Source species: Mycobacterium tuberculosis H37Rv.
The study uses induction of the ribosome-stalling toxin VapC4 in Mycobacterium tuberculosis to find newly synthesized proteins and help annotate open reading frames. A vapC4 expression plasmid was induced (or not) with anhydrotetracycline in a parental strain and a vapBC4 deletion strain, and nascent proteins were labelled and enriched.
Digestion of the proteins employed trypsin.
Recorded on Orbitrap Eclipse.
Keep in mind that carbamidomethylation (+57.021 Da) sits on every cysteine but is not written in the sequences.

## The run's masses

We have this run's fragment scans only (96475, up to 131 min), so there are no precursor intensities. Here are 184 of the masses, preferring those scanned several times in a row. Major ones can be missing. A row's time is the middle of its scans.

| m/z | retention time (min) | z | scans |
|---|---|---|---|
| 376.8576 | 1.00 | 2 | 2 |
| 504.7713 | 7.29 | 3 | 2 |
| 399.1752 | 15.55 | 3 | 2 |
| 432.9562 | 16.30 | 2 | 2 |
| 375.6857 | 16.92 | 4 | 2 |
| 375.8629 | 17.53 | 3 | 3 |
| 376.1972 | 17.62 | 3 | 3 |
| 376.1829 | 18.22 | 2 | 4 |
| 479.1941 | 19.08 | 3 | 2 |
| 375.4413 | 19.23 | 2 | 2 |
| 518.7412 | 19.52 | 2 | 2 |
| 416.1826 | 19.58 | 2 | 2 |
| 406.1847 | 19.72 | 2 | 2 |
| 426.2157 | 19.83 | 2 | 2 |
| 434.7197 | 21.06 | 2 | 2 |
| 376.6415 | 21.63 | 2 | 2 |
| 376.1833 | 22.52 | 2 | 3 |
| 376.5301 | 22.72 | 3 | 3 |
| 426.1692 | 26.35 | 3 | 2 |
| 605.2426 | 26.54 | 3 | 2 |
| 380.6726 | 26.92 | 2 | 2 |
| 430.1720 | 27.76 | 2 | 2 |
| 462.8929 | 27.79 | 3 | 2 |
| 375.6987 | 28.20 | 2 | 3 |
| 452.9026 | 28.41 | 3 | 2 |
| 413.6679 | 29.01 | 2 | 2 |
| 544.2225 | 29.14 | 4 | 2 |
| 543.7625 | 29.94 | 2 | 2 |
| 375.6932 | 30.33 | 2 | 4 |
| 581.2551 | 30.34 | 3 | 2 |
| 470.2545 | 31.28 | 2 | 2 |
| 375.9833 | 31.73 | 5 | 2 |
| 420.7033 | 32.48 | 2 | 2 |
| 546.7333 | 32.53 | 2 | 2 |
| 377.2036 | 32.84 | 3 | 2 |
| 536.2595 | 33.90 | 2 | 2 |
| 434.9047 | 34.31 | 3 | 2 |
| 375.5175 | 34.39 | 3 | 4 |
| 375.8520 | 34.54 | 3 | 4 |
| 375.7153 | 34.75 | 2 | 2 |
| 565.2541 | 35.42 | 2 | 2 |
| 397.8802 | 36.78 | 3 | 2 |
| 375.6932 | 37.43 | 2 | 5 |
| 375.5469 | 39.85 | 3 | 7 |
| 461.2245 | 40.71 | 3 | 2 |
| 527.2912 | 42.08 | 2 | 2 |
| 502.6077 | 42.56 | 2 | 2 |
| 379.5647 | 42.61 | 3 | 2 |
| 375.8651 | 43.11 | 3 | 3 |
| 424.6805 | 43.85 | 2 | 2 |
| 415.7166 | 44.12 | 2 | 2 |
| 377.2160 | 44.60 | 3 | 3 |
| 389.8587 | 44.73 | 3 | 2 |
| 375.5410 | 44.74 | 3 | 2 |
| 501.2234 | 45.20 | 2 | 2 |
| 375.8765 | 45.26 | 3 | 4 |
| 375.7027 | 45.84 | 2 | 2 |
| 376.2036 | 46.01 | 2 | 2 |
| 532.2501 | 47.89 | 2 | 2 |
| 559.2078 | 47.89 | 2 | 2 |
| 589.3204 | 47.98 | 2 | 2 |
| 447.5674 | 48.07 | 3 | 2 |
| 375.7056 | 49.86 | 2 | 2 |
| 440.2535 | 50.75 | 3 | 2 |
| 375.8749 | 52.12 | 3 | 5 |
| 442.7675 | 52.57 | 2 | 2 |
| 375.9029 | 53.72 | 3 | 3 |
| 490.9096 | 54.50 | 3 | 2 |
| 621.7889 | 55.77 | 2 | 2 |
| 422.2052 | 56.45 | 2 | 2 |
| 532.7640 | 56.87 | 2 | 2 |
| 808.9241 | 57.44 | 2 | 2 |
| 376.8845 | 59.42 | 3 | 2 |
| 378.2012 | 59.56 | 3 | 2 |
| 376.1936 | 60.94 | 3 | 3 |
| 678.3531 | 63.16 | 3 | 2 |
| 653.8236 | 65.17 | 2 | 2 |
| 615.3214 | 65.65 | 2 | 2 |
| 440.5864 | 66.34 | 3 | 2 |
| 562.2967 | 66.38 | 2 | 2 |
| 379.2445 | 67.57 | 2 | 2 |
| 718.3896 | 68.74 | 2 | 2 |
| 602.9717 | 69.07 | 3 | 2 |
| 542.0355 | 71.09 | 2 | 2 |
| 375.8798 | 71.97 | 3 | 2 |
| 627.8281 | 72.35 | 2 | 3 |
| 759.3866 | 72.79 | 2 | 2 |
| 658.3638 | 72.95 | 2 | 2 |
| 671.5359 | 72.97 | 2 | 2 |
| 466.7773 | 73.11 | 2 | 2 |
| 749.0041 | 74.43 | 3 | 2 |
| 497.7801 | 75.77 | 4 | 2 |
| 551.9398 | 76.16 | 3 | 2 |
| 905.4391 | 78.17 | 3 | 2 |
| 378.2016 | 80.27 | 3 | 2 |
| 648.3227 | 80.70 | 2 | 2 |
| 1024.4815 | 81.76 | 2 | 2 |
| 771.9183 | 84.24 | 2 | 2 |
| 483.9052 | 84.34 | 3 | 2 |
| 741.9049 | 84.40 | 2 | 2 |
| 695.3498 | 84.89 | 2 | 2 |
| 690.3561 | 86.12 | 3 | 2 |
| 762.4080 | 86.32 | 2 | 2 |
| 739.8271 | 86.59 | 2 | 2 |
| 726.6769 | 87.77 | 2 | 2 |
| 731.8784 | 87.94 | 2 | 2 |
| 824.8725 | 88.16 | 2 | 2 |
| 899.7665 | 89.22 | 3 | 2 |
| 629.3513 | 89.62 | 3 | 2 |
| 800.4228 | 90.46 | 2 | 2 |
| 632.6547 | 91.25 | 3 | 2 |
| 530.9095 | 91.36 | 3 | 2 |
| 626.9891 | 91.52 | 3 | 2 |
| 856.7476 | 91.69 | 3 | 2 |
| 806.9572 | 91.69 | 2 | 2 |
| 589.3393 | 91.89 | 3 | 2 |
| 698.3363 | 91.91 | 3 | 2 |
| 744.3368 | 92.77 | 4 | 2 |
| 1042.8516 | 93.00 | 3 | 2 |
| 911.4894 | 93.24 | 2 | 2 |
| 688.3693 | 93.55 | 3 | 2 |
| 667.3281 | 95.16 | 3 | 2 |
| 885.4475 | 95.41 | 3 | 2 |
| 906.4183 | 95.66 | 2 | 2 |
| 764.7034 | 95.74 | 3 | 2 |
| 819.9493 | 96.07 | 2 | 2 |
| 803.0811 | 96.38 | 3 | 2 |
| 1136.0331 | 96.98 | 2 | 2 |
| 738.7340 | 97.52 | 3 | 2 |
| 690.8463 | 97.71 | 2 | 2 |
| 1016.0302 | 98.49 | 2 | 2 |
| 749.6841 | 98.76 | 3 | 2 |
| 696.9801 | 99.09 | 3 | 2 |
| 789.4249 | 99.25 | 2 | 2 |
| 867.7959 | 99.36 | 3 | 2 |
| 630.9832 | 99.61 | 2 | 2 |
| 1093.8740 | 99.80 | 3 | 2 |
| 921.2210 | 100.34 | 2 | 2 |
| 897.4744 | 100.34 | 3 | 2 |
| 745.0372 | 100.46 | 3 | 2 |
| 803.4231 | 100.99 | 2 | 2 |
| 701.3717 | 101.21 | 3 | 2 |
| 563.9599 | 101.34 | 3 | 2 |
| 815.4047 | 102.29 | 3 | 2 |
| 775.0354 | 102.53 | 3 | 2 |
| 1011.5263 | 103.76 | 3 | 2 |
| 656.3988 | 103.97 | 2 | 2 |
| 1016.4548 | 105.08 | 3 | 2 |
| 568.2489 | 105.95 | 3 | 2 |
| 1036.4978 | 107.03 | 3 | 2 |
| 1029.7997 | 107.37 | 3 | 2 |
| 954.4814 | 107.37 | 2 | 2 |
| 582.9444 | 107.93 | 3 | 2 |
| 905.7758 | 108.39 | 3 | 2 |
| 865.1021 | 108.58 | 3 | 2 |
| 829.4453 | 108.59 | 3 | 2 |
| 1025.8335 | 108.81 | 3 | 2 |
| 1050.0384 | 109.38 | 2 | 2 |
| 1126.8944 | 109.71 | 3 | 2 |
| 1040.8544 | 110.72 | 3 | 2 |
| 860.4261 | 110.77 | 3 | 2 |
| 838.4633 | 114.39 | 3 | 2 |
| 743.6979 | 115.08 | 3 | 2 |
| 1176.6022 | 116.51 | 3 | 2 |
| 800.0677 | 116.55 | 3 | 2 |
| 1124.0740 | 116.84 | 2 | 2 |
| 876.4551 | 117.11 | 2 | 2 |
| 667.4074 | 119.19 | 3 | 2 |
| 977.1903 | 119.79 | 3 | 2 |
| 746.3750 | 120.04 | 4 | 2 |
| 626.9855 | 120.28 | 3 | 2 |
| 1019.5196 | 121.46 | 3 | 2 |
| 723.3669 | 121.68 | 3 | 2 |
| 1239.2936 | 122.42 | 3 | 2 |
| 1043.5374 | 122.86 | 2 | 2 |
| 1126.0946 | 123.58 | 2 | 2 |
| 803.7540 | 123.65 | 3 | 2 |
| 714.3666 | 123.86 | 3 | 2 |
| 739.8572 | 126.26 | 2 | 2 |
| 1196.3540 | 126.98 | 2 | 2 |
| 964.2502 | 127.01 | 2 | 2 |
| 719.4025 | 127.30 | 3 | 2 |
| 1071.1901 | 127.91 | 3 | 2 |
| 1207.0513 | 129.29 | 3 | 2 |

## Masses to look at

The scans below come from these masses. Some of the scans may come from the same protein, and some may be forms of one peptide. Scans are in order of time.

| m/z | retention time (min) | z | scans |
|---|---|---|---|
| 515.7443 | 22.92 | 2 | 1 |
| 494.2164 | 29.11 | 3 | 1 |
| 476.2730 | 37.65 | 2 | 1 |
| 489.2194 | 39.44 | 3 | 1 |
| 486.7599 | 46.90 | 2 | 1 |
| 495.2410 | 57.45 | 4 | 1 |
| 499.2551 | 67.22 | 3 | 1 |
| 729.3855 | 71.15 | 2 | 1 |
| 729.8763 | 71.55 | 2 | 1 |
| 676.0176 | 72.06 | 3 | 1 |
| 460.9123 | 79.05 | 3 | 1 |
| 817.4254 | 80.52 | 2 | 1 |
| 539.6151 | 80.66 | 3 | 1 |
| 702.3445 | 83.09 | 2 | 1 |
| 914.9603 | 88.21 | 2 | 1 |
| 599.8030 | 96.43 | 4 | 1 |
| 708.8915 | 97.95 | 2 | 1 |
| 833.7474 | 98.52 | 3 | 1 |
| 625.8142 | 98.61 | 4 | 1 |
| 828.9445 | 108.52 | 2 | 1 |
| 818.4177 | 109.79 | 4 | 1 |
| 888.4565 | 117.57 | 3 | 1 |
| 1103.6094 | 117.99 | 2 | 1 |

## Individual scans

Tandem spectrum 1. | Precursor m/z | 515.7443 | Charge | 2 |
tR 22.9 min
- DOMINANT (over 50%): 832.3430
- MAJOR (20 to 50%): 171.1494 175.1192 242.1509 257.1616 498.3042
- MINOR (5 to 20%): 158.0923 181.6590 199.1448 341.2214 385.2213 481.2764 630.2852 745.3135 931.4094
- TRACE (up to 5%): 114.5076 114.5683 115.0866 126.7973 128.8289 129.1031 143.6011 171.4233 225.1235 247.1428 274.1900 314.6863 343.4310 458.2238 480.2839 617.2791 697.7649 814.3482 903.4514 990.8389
Candidates, best first:
  VVSDDGGPER - 99%
Protein: Possible conserved membrane protein (Rv3695, O69663)
Fragment annotation: 175.12: y1; 745.31: y7; 832.34: y8; 931.41: y9; 199.14: b2; 158.09: y1-17; 171.15: a2

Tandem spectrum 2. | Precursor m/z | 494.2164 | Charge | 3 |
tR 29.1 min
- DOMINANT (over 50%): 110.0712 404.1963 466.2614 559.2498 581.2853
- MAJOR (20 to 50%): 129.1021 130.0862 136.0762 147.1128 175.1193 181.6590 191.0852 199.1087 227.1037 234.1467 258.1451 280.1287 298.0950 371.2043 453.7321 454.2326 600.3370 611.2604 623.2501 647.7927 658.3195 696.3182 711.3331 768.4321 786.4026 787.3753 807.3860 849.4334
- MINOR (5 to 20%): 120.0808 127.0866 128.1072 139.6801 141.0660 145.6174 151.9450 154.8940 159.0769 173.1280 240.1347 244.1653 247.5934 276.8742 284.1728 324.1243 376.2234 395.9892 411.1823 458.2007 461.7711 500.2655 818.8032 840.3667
Candidates, best first:
  ADDRISEAGM[Oxidation]EDR - 90%
Protein: Sulfate adenylyltransferase subunit 2 (cysD, P9WIK1)
Fragment annotation: 175.12: y1; 623.25: y5; 647.79: y11(2+); 458.20: b4; 658.32: b6; 559.25: y5-64; 159.08: a2

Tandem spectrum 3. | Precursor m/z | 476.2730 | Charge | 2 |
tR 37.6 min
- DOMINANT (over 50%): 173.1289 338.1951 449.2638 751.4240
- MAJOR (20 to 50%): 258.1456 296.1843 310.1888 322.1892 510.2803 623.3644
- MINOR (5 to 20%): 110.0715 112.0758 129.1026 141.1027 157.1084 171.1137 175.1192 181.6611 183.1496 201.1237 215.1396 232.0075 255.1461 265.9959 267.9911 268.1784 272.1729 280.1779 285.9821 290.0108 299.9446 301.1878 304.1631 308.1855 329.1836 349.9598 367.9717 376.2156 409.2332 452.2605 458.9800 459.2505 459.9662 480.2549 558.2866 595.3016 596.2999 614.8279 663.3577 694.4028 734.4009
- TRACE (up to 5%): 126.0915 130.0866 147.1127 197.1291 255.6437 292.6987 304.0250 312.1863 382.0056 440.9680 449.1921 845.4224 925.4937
Candidates, best first:
  SLGAITHPR - 99%
Protein: Uncharacterized protein (Rv1676, O53923)
Fragment annotation: 175.12: y1; 272.17: y2; 409.23: y3; 510.28: y4; 255.64: y4(2+); 623.36: y5; 312.19: y5(2+); 694.40: y6; 751.42: y7; 376.22: y7(2+); 201.12: b2; 258.15: b3; 329.18: b4; 157.11: y1-18; 255.15: y2-17; 734.40: y7-17; 173.13: a2; 301.19: a4; 171.11: internal LG; 197.13: internal IT-18; 215.14: internal IT; 110.07: Imm-H

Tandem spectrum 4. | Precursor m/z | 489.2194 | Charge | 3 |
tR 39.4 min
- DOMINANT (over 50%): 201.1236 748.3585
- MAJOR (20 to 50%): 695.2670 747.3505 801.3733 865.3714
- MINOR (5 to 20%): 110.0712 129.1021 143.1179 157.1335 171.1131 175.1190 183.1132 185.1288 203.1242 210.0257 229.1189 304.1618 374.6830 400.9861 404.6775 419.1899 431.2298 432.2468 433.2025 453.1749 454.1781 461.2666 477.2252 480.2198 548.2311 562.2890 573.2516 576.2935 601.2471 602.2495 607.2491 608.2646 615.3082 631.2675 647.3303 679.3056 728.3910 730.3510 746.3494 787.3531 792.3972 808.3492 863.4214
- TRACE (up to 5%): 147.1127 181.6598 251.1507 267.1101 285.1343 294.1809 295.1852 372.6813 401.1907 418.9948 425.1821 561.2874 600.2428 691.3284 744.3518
Candidates, best first:
  ADDRISEAGMEDR isolated at M+1 - 35%
Protein: Sulfate adenylyltransferase subunit 2 (cysD, P9WIK1), if the peptide is right
Fragment annotation: 175.12: y1; 419.19: y3; 607.25: y5; 787.35: b7; 267.11: y4-17(2+); 631.27: y11-17(2+)

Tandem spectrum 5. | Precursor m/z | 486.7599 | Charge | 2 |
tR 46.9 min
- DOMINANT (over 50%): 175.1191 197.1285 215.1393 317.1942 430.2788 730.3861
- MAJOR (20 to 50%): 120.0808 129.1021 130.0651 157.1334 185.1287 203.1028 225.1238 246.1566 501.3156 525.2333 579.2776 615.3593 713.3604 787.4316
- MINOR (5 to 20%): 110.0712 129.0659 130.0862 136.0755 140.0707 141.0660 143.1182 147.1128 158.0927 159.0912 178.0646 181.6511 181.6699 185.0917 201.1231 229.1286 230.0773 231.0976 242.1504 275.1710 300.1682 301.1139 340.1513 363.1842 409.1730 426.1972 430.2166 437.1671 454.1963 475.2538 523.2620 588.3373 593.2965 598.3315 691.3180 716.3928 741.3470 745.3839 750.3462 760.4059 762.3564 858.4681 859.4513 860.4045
Candidates, best first:
  ELDNALAAR - 99%
Protein: Possible integral membrane protein (Rv1779c, O53930)
Fragment annotation: 175.12: y1; 246.16: y2; 317.19: y3; 430.28: y4; 501.32: y5; 615.36: y6; 730.39: y7; 158.09: y1-17; 229.13: y2-17; 300.17: y3-17; 598.33: y6-17; 713.36: y7-17; 225.12: b2-18; 340.15: b3-18; 454.20: b4-18; 525.23: b5-18; 215.14: a2; 157.13: internal AL-28; 185.13: internal AL; 230.08: internal DN; 301.11: internal DNA

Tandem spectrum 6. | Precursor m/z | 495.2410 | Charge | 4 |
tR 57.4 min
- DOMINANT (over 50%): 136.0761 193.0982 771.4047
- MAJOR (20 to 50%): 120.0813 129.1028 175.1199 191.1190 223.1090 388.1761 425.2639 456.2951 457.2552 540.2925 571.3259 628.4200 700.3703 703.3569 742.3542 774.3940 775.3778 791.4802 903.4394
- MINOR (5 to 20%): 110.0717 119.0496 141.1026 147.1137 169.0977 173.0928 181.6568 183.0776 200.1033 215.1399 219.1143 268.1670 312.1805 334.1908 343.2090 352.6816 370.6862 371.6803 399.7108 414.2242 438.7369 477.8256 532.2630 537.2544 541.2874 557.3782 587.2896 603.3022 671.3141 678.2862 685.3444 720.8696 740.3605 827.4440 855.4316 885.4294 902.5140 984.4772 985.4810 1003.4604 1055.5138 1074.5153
Candidates, best first:
  GYGGSSRPEAIEAYDIHR - 90%
Protein: Epoxide hydrolase A (ephA, I6YGS0)
Fragment annotation: 175.12: y1; 312.18: y2; 425.26: y3; 540.29: y4; 703.36: y5; 774.39: y6; 903.44: y7; 685.34: y5-18; 885.43: y7-18; 193.10: a2; 110.07: Imm-H; 136.08: Imm-Y
Probably co-isolated: AFAEDLPAR/2 at m/z 495.26, with 219.11: b2; 343.21: y3; 456.30: y4; 571.33: y5; 700.37: y6; 771.40: y7

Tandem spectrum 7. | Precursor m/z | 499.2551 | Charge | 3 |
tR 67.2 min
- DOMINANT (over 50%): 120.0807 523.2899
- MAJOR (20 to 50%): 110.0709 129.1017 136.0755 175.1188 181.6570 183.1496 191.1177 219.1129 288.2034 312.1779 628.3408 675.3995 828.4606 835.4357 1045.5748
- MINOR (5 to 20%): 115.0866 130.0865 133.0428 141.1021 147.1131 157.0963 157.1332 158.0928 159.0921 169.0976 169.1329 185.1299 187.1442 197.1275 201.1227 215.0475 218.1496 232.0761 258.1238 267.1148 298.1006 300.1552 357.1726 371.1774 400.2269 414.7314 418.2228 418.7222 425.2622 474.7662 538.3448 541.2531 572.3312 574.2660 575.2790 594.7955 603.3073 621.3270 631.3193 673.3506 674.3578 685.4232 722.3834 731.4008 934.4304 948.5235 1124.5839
Candidates, best first:
  FAACPICHLHLR isolated at M+1 - 99%
Protein: Uncharacterized protein (Rv1676, O53923)
Fragment annotation: 175.12: y1; 288.20: y2; 425.26: y3; 538.34: y4; 675.40: y5; 835.44: y6; 418.22: y6(2+); 948.52: y7; 474.77: y7(2+); 1045.57: y8; 523.29: y8(2+); 603.31: y9(2+); 219.11: b2; 158.09: y1-17; 594.80: y9-17(2+); 191.12: a2; 232.08: internal AC; 371.18: internal CPI; 110.07: Imm-H; 120.08: Imm-F; 133.04: Imm-C(cam); 418.72: y6(2+) M+1

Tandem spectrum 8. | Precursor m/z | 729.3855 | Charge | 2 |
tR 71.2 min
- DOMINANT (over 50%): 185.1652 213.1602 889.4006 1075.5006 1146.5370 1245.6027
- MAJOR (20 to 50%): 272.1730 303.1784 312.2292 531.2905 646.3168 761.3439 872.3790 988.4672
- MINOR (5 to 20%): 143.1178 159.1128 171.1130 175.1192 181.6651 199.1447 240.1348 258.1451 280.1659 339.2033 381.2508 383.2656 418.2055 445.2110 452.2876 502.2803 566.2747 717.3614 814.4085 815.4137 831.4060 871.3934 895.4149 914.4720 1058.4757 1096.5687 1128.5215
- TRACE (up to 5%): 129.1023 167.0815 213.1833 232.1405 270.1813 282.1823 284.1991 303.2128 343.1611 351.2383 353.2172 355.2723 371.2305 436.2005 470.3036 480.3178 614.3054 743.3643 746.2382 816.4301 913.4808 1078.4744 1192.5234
Candidates, best first:
  LVVASVQDDIDAGR - 99%
Protein: Sulfate adenylyltransferase subunit 2 (cysD, P9WIK1)
Fragment annotation: 175.12: y1; 232.14: y2; 303.18: y3; 418.21: y4; 531.29: y5; 646.32: y6; 761.34: y7; 889.40: y8; 988.47: y9; 1075.50: y10; 1146.54: y11; 1245.60: y12; 213.16: b2; 312.23: b3; 383.27: b4; 470.30: b5; 871.39: y8-18; 872.38: y8-17; 436.20: y8-18(2+); 1058.48: y10-17; 1128.52: y11-18; 614.31: y12-18(2+); 452.29: b5-18; 185.17: a2; 355.27: a4; 143.12: internal VA-28; 171.11: internal VA; 199.14: internal VV; 240.13: internal VAS-18; 258.15: internal VAS; 270.18: internal VVA; 343.16: internal VQD

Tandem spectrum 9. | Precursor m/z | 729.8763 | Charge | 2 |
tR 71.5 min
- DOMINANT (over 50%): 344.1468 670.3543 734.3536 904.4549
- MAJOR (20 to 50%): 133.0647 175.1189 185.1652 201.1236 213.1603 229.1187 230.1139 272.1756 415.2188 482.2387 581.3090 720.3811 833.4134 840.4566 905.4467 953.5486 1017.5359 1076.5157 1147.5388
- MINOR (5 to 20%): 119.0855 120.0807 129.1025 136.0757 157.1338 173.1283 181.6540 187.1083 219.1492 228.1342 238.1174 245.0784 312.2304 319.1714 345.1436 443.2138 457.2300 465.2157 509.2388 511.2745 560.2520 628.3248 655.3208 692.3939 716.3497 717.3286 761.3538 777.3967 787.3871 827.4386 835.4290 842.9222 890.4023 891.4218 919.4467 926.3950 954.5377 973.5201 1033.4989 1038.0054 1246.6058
Relative to scan 8, this peptide measures about 0.98 Da heavier. Shared peaks include scan 8's b2, b3, y1 and y7. Shifted by that mass: that scan's y8 to 890.40, y11 to 1147.54, y12 to 1246.61.
Candidates, best first:
  LVVASVQ[Deamidated]DDIDAGR - 65%
Protein: Sulfate adenylyltransferase subunit 2 (cysD, P9WIK1), if the peptide is right
Fragment annotation: 175.12: y1; 761.35: y7; 890.40: y8; 1076.52: y10; 1147.54: y11; 1246.61: y12; 213.16: b2; 312.23: b3; 628.32: y6-18; 185.17: a2

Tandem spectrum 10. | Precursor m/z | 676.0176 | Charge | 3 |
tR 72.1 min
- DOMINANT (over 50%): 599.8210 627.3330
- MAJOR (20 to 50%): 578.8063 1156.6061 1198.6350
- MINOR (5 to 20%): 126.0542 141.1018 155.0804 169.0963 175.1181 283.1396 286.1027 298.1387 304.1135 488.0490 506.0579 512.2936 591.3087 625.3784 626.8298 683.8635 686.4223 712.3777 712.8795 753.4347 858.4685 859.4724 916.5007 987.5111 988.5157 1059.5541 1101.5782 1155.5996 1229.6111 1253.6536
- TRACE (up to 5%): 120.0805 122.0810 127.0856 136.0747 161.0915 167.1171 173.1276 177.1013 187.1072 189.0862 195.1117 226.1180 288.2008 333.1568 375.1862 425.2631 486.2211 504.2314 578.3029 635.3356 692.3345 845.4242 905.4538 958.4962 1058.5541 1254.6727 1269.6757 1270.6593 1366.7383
Candidates, best first:
  TSDVTVGPAPGQYQLSHLR - 99%
Protein: Sulfate adenylyltransferase subunit 2 (cysD, P9WIK1)
Fragment annotation: 175.12: y1; 288.20: y2; 425.26: y3; 512.29: y4; 625.38: y5; 753.43: y6; 916.50: y7; 1101.58: y9; 1198.64: y10; 599.82: y10(2+); 1269.68: y11; 635.34: y11(2+); 1366.74: y12; 683.86: y12(2+); 712.38: y13(2+); 189.09: b2; 304.11: b3; 504.23: b5; 591.31: y10-17(2+); 626.83: y11-17(2+); 286.10: b3-18; 486.22: b5-18; 161.09: a2; 226.12: internal GPA; 283.14: internal PGQ; 136.07: Imm-Y; 712.88: y13(2+) M+1

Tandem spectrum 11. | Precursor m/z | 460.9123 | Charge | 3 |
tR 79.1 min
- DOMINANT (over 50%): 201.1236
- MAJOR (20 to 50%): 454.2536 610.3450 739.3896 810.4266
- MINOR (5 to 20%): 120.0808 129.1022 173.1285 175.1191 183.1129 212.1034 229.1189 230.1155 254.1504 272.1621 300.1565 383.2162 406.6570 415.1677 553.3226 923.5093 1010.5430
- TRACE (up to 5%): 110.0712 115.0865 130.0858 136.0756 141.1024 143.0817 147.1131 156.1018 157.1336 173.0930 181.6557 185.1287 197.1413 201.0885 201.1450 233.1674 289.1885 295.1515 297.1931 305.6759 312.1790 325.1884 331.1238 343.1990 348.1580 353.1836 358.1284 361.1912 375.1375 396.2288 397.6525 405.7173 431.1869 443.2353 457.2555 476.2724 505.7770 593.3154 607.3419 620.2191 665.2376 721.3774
Candidates, best first:
  DLAASLAEGVAAHR - 99%
Protein: Cobalamin-independent methionine synthase MetE C-terminal/archaeal domain-containing protein (Rv3015c, I6YAW3)
Fragment annotation: 175.12: y1; 312.18: y2; 383.22: y3; 454.25: y4; 553.32: y5; 610.35: y6; 305.68: y6(2+); 739.39: y7; 810.43: y8; 405.72: y8(2+); 923.51: y9; 1010.54: y10; 505.78: y10(2+); 229.12: b2; 300.16: b3; 295.15: y2-17; 593.32: y6-17; 721.38: y7-18; 361.19: y7-18(2+); 353.18: b4-18; 201.12: a2; 272.16: a3; 115.09: internal AA-28; 143.08: internal AA; 157.13: internal LA-28; 173.09: internal AE-28; 185.13: internal LA; 201.09: internal AE; 212.10: internal AAS-18; 230.12: internal AAS; 343.20: internal LAAS; 110.07: Imm-H

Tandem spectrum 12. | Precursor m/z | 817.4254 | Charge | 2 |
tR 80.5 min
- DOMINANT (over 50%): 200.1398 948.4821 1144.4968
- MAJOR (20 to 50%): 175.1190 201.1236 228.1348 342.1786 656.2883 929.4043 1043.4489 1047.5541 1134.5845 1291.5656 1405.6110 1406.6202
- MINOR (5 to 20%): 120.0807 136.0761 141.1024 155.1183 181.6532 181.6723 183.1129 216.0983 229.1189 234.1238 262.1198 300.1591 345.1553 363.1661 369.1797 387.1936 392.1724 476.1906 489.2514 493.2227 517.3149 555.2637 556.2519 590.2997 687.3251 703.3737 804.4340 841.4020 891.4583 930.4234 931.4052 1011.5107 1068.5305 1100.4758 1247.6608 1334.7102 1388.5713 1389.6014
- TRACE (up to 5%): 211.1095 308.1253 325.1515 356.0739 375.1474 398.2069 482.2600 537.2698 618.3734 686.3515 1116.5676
Candidates, best first:
  DLASLSVGSTGELTQR - 99%
Protein: Possible integral membrane protein (Rv1779c, O53930)
Fragment annotation: 175.12: y1; 517.31: y4; 703.37: y6; 804.43: y7; 891.46: y8; 948.48: y9; 1047.55: y10; 1134.58: y11; 1247.66: y12; 1334.71: y13; 229.12: b2; 300.16: b3; 387.19: b4; 686.35: y6-17; 1116.57: y11-18; 211.11: b2-18; 369.18: b4-18; 482.26: b5-18; 201.12: a2
Probably co-isolated: NINFTNICYTGCR/2 at m/z 816.87, with 228.13: b2; 342.18: b3; 392.17: y3; 489.25: b4; 493.22: y4; 590.30: b5; 656.29: y5; 929.40: y7; 1043.45: y8; 1144.50: y9; 1291.57: y10; 1405.61: y11

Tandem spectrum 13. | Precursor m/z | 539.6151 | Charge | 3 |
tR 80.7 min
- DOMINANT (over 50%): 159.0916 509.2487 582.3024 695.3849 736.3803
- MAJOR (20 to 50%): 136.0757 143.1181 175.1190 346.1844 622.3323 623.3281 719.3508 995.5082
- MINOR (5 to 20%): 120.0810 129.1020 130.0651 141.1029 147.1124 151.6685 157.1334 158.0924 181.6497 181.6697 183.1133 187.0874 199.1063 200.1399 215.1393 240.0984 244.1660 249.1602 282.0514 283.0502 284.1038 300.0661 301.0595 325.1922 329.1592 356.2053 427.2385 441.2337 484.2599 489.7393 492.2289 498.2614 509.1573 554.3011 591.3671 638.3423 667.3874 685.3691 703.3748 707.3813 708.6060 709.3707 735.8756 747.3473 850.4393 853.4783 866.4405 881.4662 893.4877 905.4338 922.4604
Candidates, best first:
  AQRPELWNLYNGR - 99%
Protein: Sulfate adenylyltransferase subunit 2 (cysD, P9WIK1)
Fragment annotation: 175.12: y1; 346.18: y3; 509.25: y4; 622.33: y5; 736.38: y6; 922.46: y7; 709.37: y11(2+); 356.21: b3; 582.30: b5; 695.38: b6; 881.47: b7; 441.23: b7(2+); 995.51: b8; 498.26: b8(2+); 158.09: y1-17; 329.16: y3-17; 719.35: y6-17; 905.43: y7-17; 489.74: b8-17(2+); 667.39: a6; 136.08: Imm-Y; 159.09: Imm-W

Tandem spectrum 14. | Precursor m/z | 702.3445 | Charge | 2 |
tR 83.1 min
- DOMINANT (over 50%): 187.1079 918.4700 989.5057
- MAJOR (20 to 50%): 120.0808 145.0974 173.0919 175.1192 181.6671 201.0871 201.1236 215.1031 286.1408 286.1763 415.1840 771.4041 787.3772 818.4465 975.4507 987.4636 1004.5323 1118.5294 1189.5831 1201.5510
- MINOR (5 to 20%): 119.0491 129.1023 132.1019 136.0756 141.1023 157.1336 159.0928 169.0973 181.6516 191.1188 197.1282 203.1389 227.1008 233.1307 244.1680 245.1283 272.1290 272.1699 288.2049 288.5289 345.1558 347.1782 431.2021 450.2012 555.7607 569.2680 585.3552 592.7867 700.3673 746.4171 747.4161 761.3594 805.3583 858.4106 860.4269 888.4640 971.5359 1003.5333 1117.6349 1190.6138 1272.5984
Candidates, best first:
  DVAEAFARDPEAI - 99%
Protein: Cobalamin-independent methionine synthase MetE C-terminal/archaeal domain-containing protein (Rv3015c, I6YAW3)
Fragment annotation: 132.10: y1; 203.14: y2; 700.37: y6; 771.40: y7; 918.47: y8; 989.51: y9; 1189.58: y11; 215.10: b2; 286.14: b3; 415.18: b4; 860.43: b8; 975.45: b9; 1201.55: b11; 1272.60: b12; 187.11: a2; 173.09: internal AE-28; 201.09: internal AE; 227.10: internal PE; 120.08: Imm-F

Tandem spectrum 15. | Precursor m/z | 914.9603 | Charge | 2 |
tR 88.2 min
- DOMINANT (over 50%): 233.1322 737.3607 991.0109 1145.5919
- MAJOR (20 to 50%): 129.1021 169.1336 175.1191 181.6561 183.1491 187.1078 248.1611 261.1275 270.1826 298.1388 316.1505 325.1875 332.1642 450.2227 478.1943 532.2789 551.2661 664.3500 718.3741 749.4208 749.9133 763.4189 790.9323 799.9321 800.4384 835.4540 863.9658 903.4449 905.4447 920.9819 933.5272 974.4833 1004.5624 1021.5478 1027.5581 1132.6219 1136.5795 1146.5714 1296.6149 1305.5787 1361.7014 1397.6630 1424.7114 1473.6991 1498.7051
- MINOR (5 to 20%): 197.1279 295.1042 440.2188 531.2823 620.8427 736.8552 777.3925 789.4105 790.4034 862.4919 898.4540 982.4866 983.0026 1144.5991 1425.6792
Candidates, best first:
  LGVSPACGLANATGQWAR - 90%
Protein: Cobalamin-independent methionine synthase MetE C-terminal/archaeal domain-containing protein (Rv3015c, I6YAW3)
Fragment annotation: 175.12: y1; 718.37: y6; 789.41: y7; 903.44: y8; 974.48: y9; 1144.60: y11; 736.86: y14(2+); 270.18: b3; 1397.66: b15

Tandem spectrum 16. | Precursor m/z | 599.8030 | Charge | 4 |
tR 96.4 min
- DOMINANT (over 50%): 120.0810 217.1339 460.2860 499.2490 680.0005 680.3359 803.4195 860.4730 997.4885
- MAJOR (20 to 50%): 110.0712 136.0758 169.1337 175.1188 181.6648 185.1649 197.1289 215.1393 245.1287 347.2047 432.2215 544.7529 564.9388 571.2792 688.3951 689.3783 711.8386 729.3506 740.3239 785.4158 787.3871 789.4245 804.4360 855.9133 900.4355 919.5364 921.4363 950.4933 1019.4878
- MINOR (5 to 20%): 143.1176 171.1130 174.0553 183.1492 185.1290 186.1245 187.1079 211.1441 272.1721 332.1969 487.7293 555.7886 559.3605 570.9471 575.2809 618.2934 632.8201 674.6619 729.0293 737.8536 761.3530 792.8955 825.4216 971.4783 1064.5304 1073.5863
Candidates, best first:
  LPFPVMHVDTGHNFDEVIATR isolated at M+1 - 99%
Protein: Sulfate adenylyltransferase subunit 2 (cysD, P9WIK1)
Fragment annotation: 175.12: y1; 347.20: y3; 460.29: y4; 559.36: y5; 688.40: y6; 803.42: y7; 950.49: y8; 1064.53: y9; 680.34: y12(2+); 737.85: y13(2+); 787.39: y14(2+); 855.91: y15(2+); 570.95: y15(3+); 921.44: y16(2+); 1019.49: y18(2+); 680.00: y18(3+); 729.03: y19(3+); 571.28: y20(4+); 211.14: b2; 785.42: y7-18; 729.35: y13-17(2+); 804.44: b7-18; 183.15: a2; 169.13: internal PV-28; 185.13: internal IA; 197.13: internal PV; 217.13: internal PF-28; 245.13: internal PF; 110.07: Imm-H; 120.08: Imm-F

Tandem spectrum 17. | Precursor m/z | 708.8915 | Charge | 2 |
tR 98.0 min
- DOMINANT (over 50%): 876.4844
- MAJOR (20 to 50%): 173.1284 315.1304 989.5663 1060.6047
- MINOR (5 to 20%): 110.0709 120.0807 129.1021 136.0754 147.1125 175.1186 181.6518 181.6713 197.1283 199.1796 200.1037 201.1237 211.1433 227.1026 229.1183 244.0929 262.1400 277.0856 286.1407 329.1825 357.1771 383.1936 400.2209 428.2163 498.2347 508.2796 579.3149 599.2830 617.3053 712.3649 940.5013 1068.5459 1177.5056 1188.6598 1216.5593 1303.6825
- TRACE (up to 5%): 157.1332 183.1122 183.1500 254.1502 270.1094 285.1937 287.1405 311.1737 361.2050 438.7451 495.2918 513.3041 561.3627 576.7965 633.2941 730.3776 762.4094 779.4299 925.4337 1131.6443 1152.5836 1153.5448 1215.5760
Candidates, best first: unknown

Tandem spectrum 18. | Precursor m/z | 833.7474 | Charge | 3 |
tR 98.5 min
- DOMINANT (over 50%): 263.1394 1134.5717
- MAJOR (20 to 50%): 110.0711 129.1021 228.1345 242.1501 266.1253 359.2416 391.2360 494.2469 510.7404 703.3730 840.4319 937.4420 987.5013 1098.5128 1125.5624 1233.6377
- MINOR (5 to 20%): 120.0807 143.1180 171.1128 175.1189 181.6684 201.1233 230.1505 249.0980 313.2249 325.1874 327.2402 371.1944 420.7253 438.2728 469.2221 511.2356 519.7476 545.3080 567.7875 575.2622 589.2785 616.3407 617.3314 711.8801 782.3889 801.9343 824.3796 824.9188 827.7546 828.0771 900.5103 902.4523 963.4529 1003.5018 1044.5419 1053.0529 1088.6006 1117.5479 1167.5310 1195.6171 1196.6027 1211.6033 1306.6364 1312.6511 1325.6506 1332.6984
Candidates, best first:
  HQEVADSGITEVVFFHSAADALR - 99%
Protein: Uncharacterized protein (Rv1676, O53923)
Fragment annotation: 175.12: y1; 359.24: y3; 545.31: y5; 616.34: y6; 703.37: y7; 840.43: y8; 420.73: y8(2+); 987.50: y9; 494.25: y9(2+); 1134.57: y10; 567.79: y10(2+); 1233.64: y11; 617.33: y11(2+); 1332.70: y12; 1003.50: y19(2+); 1117.55: y21(2+); 266.13: b2; 937.44: b9; 469.22: b9(2+); 519.75: b10(2+); 1167.53: b11; 249.10: b2-17; 510.74: b10-18(2+); 511.24: b10-17(2+); 575.26: b11-18(2+); 827.75: precursor-18(3+); 828.08: precursor-17(3+); 143.12: internal VA-28; 171.11: internal VA; 371.19: internal ADAL; 110.07: Imm-H; 120.08: Imm-F

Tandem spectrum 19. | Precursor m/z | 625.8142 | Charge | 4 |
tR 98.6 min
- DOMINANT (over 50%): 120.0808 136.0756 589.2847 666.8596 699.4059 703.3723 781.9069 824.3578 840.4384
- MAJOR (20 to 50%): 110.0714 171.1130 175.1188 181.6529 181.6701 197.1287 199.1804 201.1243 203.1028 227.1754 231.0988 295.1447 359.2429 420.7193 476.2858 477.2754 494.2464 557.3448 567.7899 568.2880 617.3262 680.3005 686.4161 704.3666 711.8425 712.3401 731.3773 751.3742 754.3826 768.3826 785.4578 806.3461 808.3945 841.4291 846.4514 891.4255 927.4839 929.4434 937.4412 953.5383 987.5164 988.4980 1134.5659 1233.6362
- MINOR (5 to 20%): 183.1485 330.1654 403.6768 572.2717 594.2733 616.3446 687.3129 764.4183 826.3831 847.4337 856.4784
Candidates, best first:
  HQEVADSGITEVVFFHSAADALR isolated at M+1 - 99%
Protein: Uncharacterized protein (Rv1676, O53923)
Fragment annotation: 175.12: y1; 359.24: y3; 616.34: y6; 703.37: y7; 840.44: y8; 420.72: y8(2+); 987.52: y9; 494.25: y9(2+); 1134.57: y10; 567.79: y10(2+); 1233.64: y11; 617.33: y11(2+); 666.86: y12(2+); 731.38: y13(2+); 781.91: y14(2+); 680.30: b6; 824.36: b8; 937.44: b9; 806.35: b8-18; 403.68: b8-18(2+); 171.11: internal VA; 203.10: internal TE-28; 231.10: internal TE; 295.14: internal FF; 330.17: internal TEV; 110.07: Imm-H; 120.08: Imm-F; 568.29: y10(2+) M+1

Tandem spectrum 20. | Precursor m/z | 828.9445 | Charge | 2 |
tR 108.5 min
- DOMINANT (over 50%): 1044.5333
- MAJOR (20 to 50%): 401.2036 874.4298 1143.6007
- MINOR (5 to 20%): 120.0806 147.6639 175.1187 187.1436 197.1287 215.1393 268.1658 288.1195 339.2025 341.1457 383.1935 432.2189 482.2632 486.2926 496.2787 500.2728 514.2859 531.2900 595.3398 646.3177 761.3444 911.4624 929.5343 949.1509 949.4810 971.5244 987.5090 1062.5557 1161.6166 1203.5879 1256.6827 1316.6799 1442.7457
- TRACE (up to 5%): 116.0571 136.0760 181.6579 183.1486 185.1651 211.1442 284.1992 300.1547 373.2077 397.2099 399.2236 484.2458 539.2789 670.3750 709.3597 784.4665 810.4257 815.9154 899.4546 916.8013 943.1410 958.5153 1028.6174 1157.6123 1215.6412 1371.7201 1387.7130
Candidates, best first:
  LTADLVGLLDDVGAER - 99%
Protein: Epoxide hydrolase A (ephA, I6YGS0)
Fragment annotation: 175.12: y1; 432.22: y4; 531.29: y5; 646.32: y6; 761.34: y7; 874.43: y8; 987.51: y9; 1044.53: y10; 1143.60: y11; 1256.68: y12; 1371.72: y13; 1442.75: y14; 215.14: b2; 401.20: b4; 514.29: b5; 670.38: b7; 197.13: b2-18; 268.17: b3-18; 383.19: b4-18; 496.28: b5-18; 595.34: b6-18; 187.14: a2; 373.21: a4; 486.29: a5; 284.20: internal GLL; 288.12: internal TAD; 300.15: internal ADL; 399.22: internal ADLV

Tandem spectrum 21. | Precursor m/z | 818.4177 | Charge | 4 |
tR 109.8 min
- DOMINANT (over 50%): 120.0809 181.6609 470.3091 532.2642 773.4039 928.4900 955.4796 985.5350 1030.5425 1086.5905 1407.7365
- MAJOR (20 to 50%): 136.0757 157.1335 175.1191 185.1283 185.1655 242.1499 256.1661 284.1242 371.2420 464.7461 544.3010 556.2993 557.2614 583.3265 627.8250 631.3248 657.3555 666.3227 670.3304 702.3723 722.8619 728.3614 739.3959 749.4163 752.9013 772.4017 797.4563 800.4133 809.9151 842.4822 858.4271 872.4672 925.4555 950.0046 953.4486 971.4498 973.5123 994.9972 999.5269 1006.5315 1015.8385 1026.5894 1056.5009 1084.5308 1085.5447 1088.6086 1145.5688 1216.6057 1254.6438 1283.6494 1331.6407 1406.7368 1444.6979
Candidates, best first:
  AGVGFGDGTTHLGLPADFLLDADGTVAAVHYGR - 90%
Protein: Uncharacterized protein (Rv1676, O53923)
Fragment annotation: 175.12: y1; 532.26: y4; 631.32: y5; 702.37: y6; 773.40: y7; 872.47: y8; 973.51: y9; 1030.54: y10; 1145.57: y11; 1216.61: y12; 1331.64: y13; 666.32: y13(2+); 1444.70: y14; 722.86: y14(2+); 557.26: b12(2+); 1283.65: b14; 242.15: internal VAA; 284.12: internal PAD; 657.36: internal PADFLL; 120.08: Imm-F; 136.08: Imm-Y

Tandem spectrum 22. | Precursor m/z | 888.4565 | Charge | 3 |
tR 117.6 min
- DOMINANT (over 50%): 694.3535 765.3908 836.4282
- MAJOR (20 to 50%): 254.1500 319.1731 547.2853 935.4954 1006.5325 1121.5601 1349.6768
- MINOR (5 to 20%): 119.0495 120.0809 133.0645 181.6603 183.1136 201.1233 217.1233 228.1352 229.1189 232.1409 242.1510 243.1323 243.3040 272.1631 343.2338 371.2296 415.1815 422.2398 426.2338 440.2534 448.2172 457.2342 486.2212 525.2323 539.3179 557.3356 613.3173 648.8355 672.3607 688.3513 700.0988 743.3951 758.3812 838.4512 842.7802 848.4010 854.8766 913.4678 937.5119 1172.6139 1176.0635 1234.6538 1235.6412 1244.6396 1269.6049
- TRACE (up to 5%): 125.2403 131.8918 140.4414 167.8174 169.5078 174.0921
Candidates, best first:
  ISAVSVDASTLQAADLDAVAAFVESGR - 99%
Protein: Cobalamin-independent methionine synthase MetE C-terminal/archaeal domain-containing protein (Rv3015c, I6YAW3)
Fragment annotation: 232.14: y2; 319.17: y3; 448.22: y4; 547.29: y5; 694.35: y6; 765.39: y7; 836.43: y8; 935.50: y9; 1006.53: y10; 1121.56: y11; 1234.65: y12; 1349.68: y13; 201.12: b2; 272.16: b3; 371.23: b4; 557.34: b6; 672.36: b7; 743.40: b8; 1172.61: b12; 183.11: b2-18; 254.15: b3-18; 440.25: b5-18; 539.32: b6-18; 913.47: b10-18; 343.23: a4; 229.12: internal DL; 242.15: internal LQ; 415.18: internal ADLD; 120.08: Imm-F

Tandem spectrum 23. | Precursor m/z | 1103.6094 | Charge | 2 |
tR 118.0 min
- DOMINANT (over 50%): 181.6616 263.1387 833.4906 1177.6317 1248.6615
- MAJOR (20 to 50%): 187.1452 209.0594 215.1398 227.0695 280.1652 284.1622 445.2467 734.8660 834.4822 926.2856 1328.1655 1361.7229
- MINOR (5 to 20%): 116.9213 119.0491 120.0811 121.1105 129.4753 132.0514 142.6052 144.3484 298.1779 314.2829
Candidates, best first:
  TISVPSLFIAGTADPVLTFTR - 90%
Protein: Epoxide hydrolase A (ephA, I6YGS0)
Fragment annotation: 833.49: y7; 1177.63: y11; 1248.66: y12; 215.14: b2; 284.16: b3-18; 187.15: a2; 280.17: internal PSL-18; 298.18: internal PSL; 445.25: internal PSLF; 120.08: Imm-F

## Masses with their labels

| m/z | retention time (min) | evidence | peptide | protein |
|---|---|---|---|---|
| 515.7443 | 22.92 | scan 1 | VVSDDGGPER | Possible conserved membrane protein (O69663) |
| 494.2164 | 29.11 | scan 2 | ADDRISEAGM[Oxidation]EDR | cysD |
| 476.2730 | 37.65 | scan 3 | SLGAITHPR | Uncharacterized protein (O53923) |
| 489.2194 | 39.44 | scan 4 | ADDRISEAGMEDR isolated at M+1 (only a guess) | cysD, if the peptide is right |
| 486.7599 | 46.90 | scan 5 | ELDNALAAR | Possible integral membrane protein (O53930) |
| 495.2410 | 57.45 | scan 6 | GYGGSSRPEAIEAYDIHR | ephA |
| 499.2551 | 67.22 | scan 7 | FAACPICHLHLR isolated at M+1 | Uncharacterized protein (O53923) |
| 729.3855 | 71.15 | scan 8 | LVVASVQDDIDAGR | cysD |
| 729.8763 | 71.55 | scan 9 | LVVASVQ[Deamidated]DDIDAGR (uncertain) | cysD, if the peptide is right |
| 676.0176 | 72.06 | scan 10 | TSDVTVGPAPGQYQLSHLR | cysD |
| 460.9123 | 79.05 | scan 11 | DLAASLAEGVAAHR | Cobalamin-independent methionine synthase MetE C-terminal/archaeal domain-containing protein (I6YAW3) |
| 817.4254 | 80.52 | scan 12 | DLASLSVGSTGELTQR | Possible integral membrane protein (O53930) |
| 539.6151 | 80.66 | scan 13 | AQRPELWNLYNGR | cysD |
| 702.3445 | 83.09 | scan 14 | DVAEAFARDPEAI | Cobalamin-independent methionine synthase MetE C-terminal/archaeal domain-containing protein (I6YAW3) |
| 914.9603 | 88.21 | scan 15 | LGVSPACGLANATGQWAR | Cobalamin-independent methionine synthase MetE C-terminal/archaeal domain-containing protein (I6YAW3) |
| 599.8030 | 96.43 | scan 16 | LPFPVMHVDTGHNFDEVIATR isolated at M+1 | cysD |
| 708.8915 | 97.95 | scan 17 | unlabelled | - |
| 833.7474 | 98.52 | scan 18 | HQEVADSGITEVVFFHSAADALR | Uncharacterized protein (O53923) |
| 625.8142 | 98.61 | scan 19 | HQEVADSGITEVVFFHSAADALR isolated at M+1 | Uncharacterized protein (O53923) |
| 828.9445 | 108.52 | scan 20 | LTADLVGLLDDVGAER | ephA |
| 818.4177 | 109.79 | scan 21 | AGVGFGDGTTHLGLPADFLLDADGTVAAVHYGR | Uncharacterized protein (O53923) |
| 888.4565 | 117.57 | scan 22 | ISAVSVDASTLQAADLDAVAAFVESGR | Cobalamin-independent methionine synthase MetE C-terminal/archaeal domain-containing protein (I6YAW3) |
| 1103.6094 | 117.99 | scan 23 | TISVPSLFIAGTADPVLTFTR | ephA |

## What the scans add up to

- Scans 2, 8, 10, 13 and 16: 5 peptides of Sulfate adenylyltransferase subunit 2 (cysD, P9WIK1). These scans cover residues 2-20, 66-86, 97-110, 169-181 and 291-303 of its 309 residues. Scans 4 and 9 may belong here too.
- Scans 3, 7, 18, 19 and 21: 4 peptides of Uncharacterized protein (Rv1676, O53923). These scans cover residues 83-94, 100-122, 149-157 and 178-210 of its 234 residues.
- Scans 5 and 12: 2 peptides of Possible integral membrane protein (Rv1779c, O53930). These scans cover residues 223-231 and 563-578 of its 597 residues.
- Scans 6, 20 and 23: 3 peptides of Epoxide hydrolase A (ephA, I6YGS0). These scans cover residues 63-96 and 256-276 of its 322 residues.
- Scans 11, 14, 15 and 22: 4 peptides of Cobalamin-independent methionine synthase MetE C-terminal/archaeal domain-containing protein (Rv3015c, I6YAW3). These scans cover residues 139-152, 231-257, 300-317 and 325-337 of its 337 residues.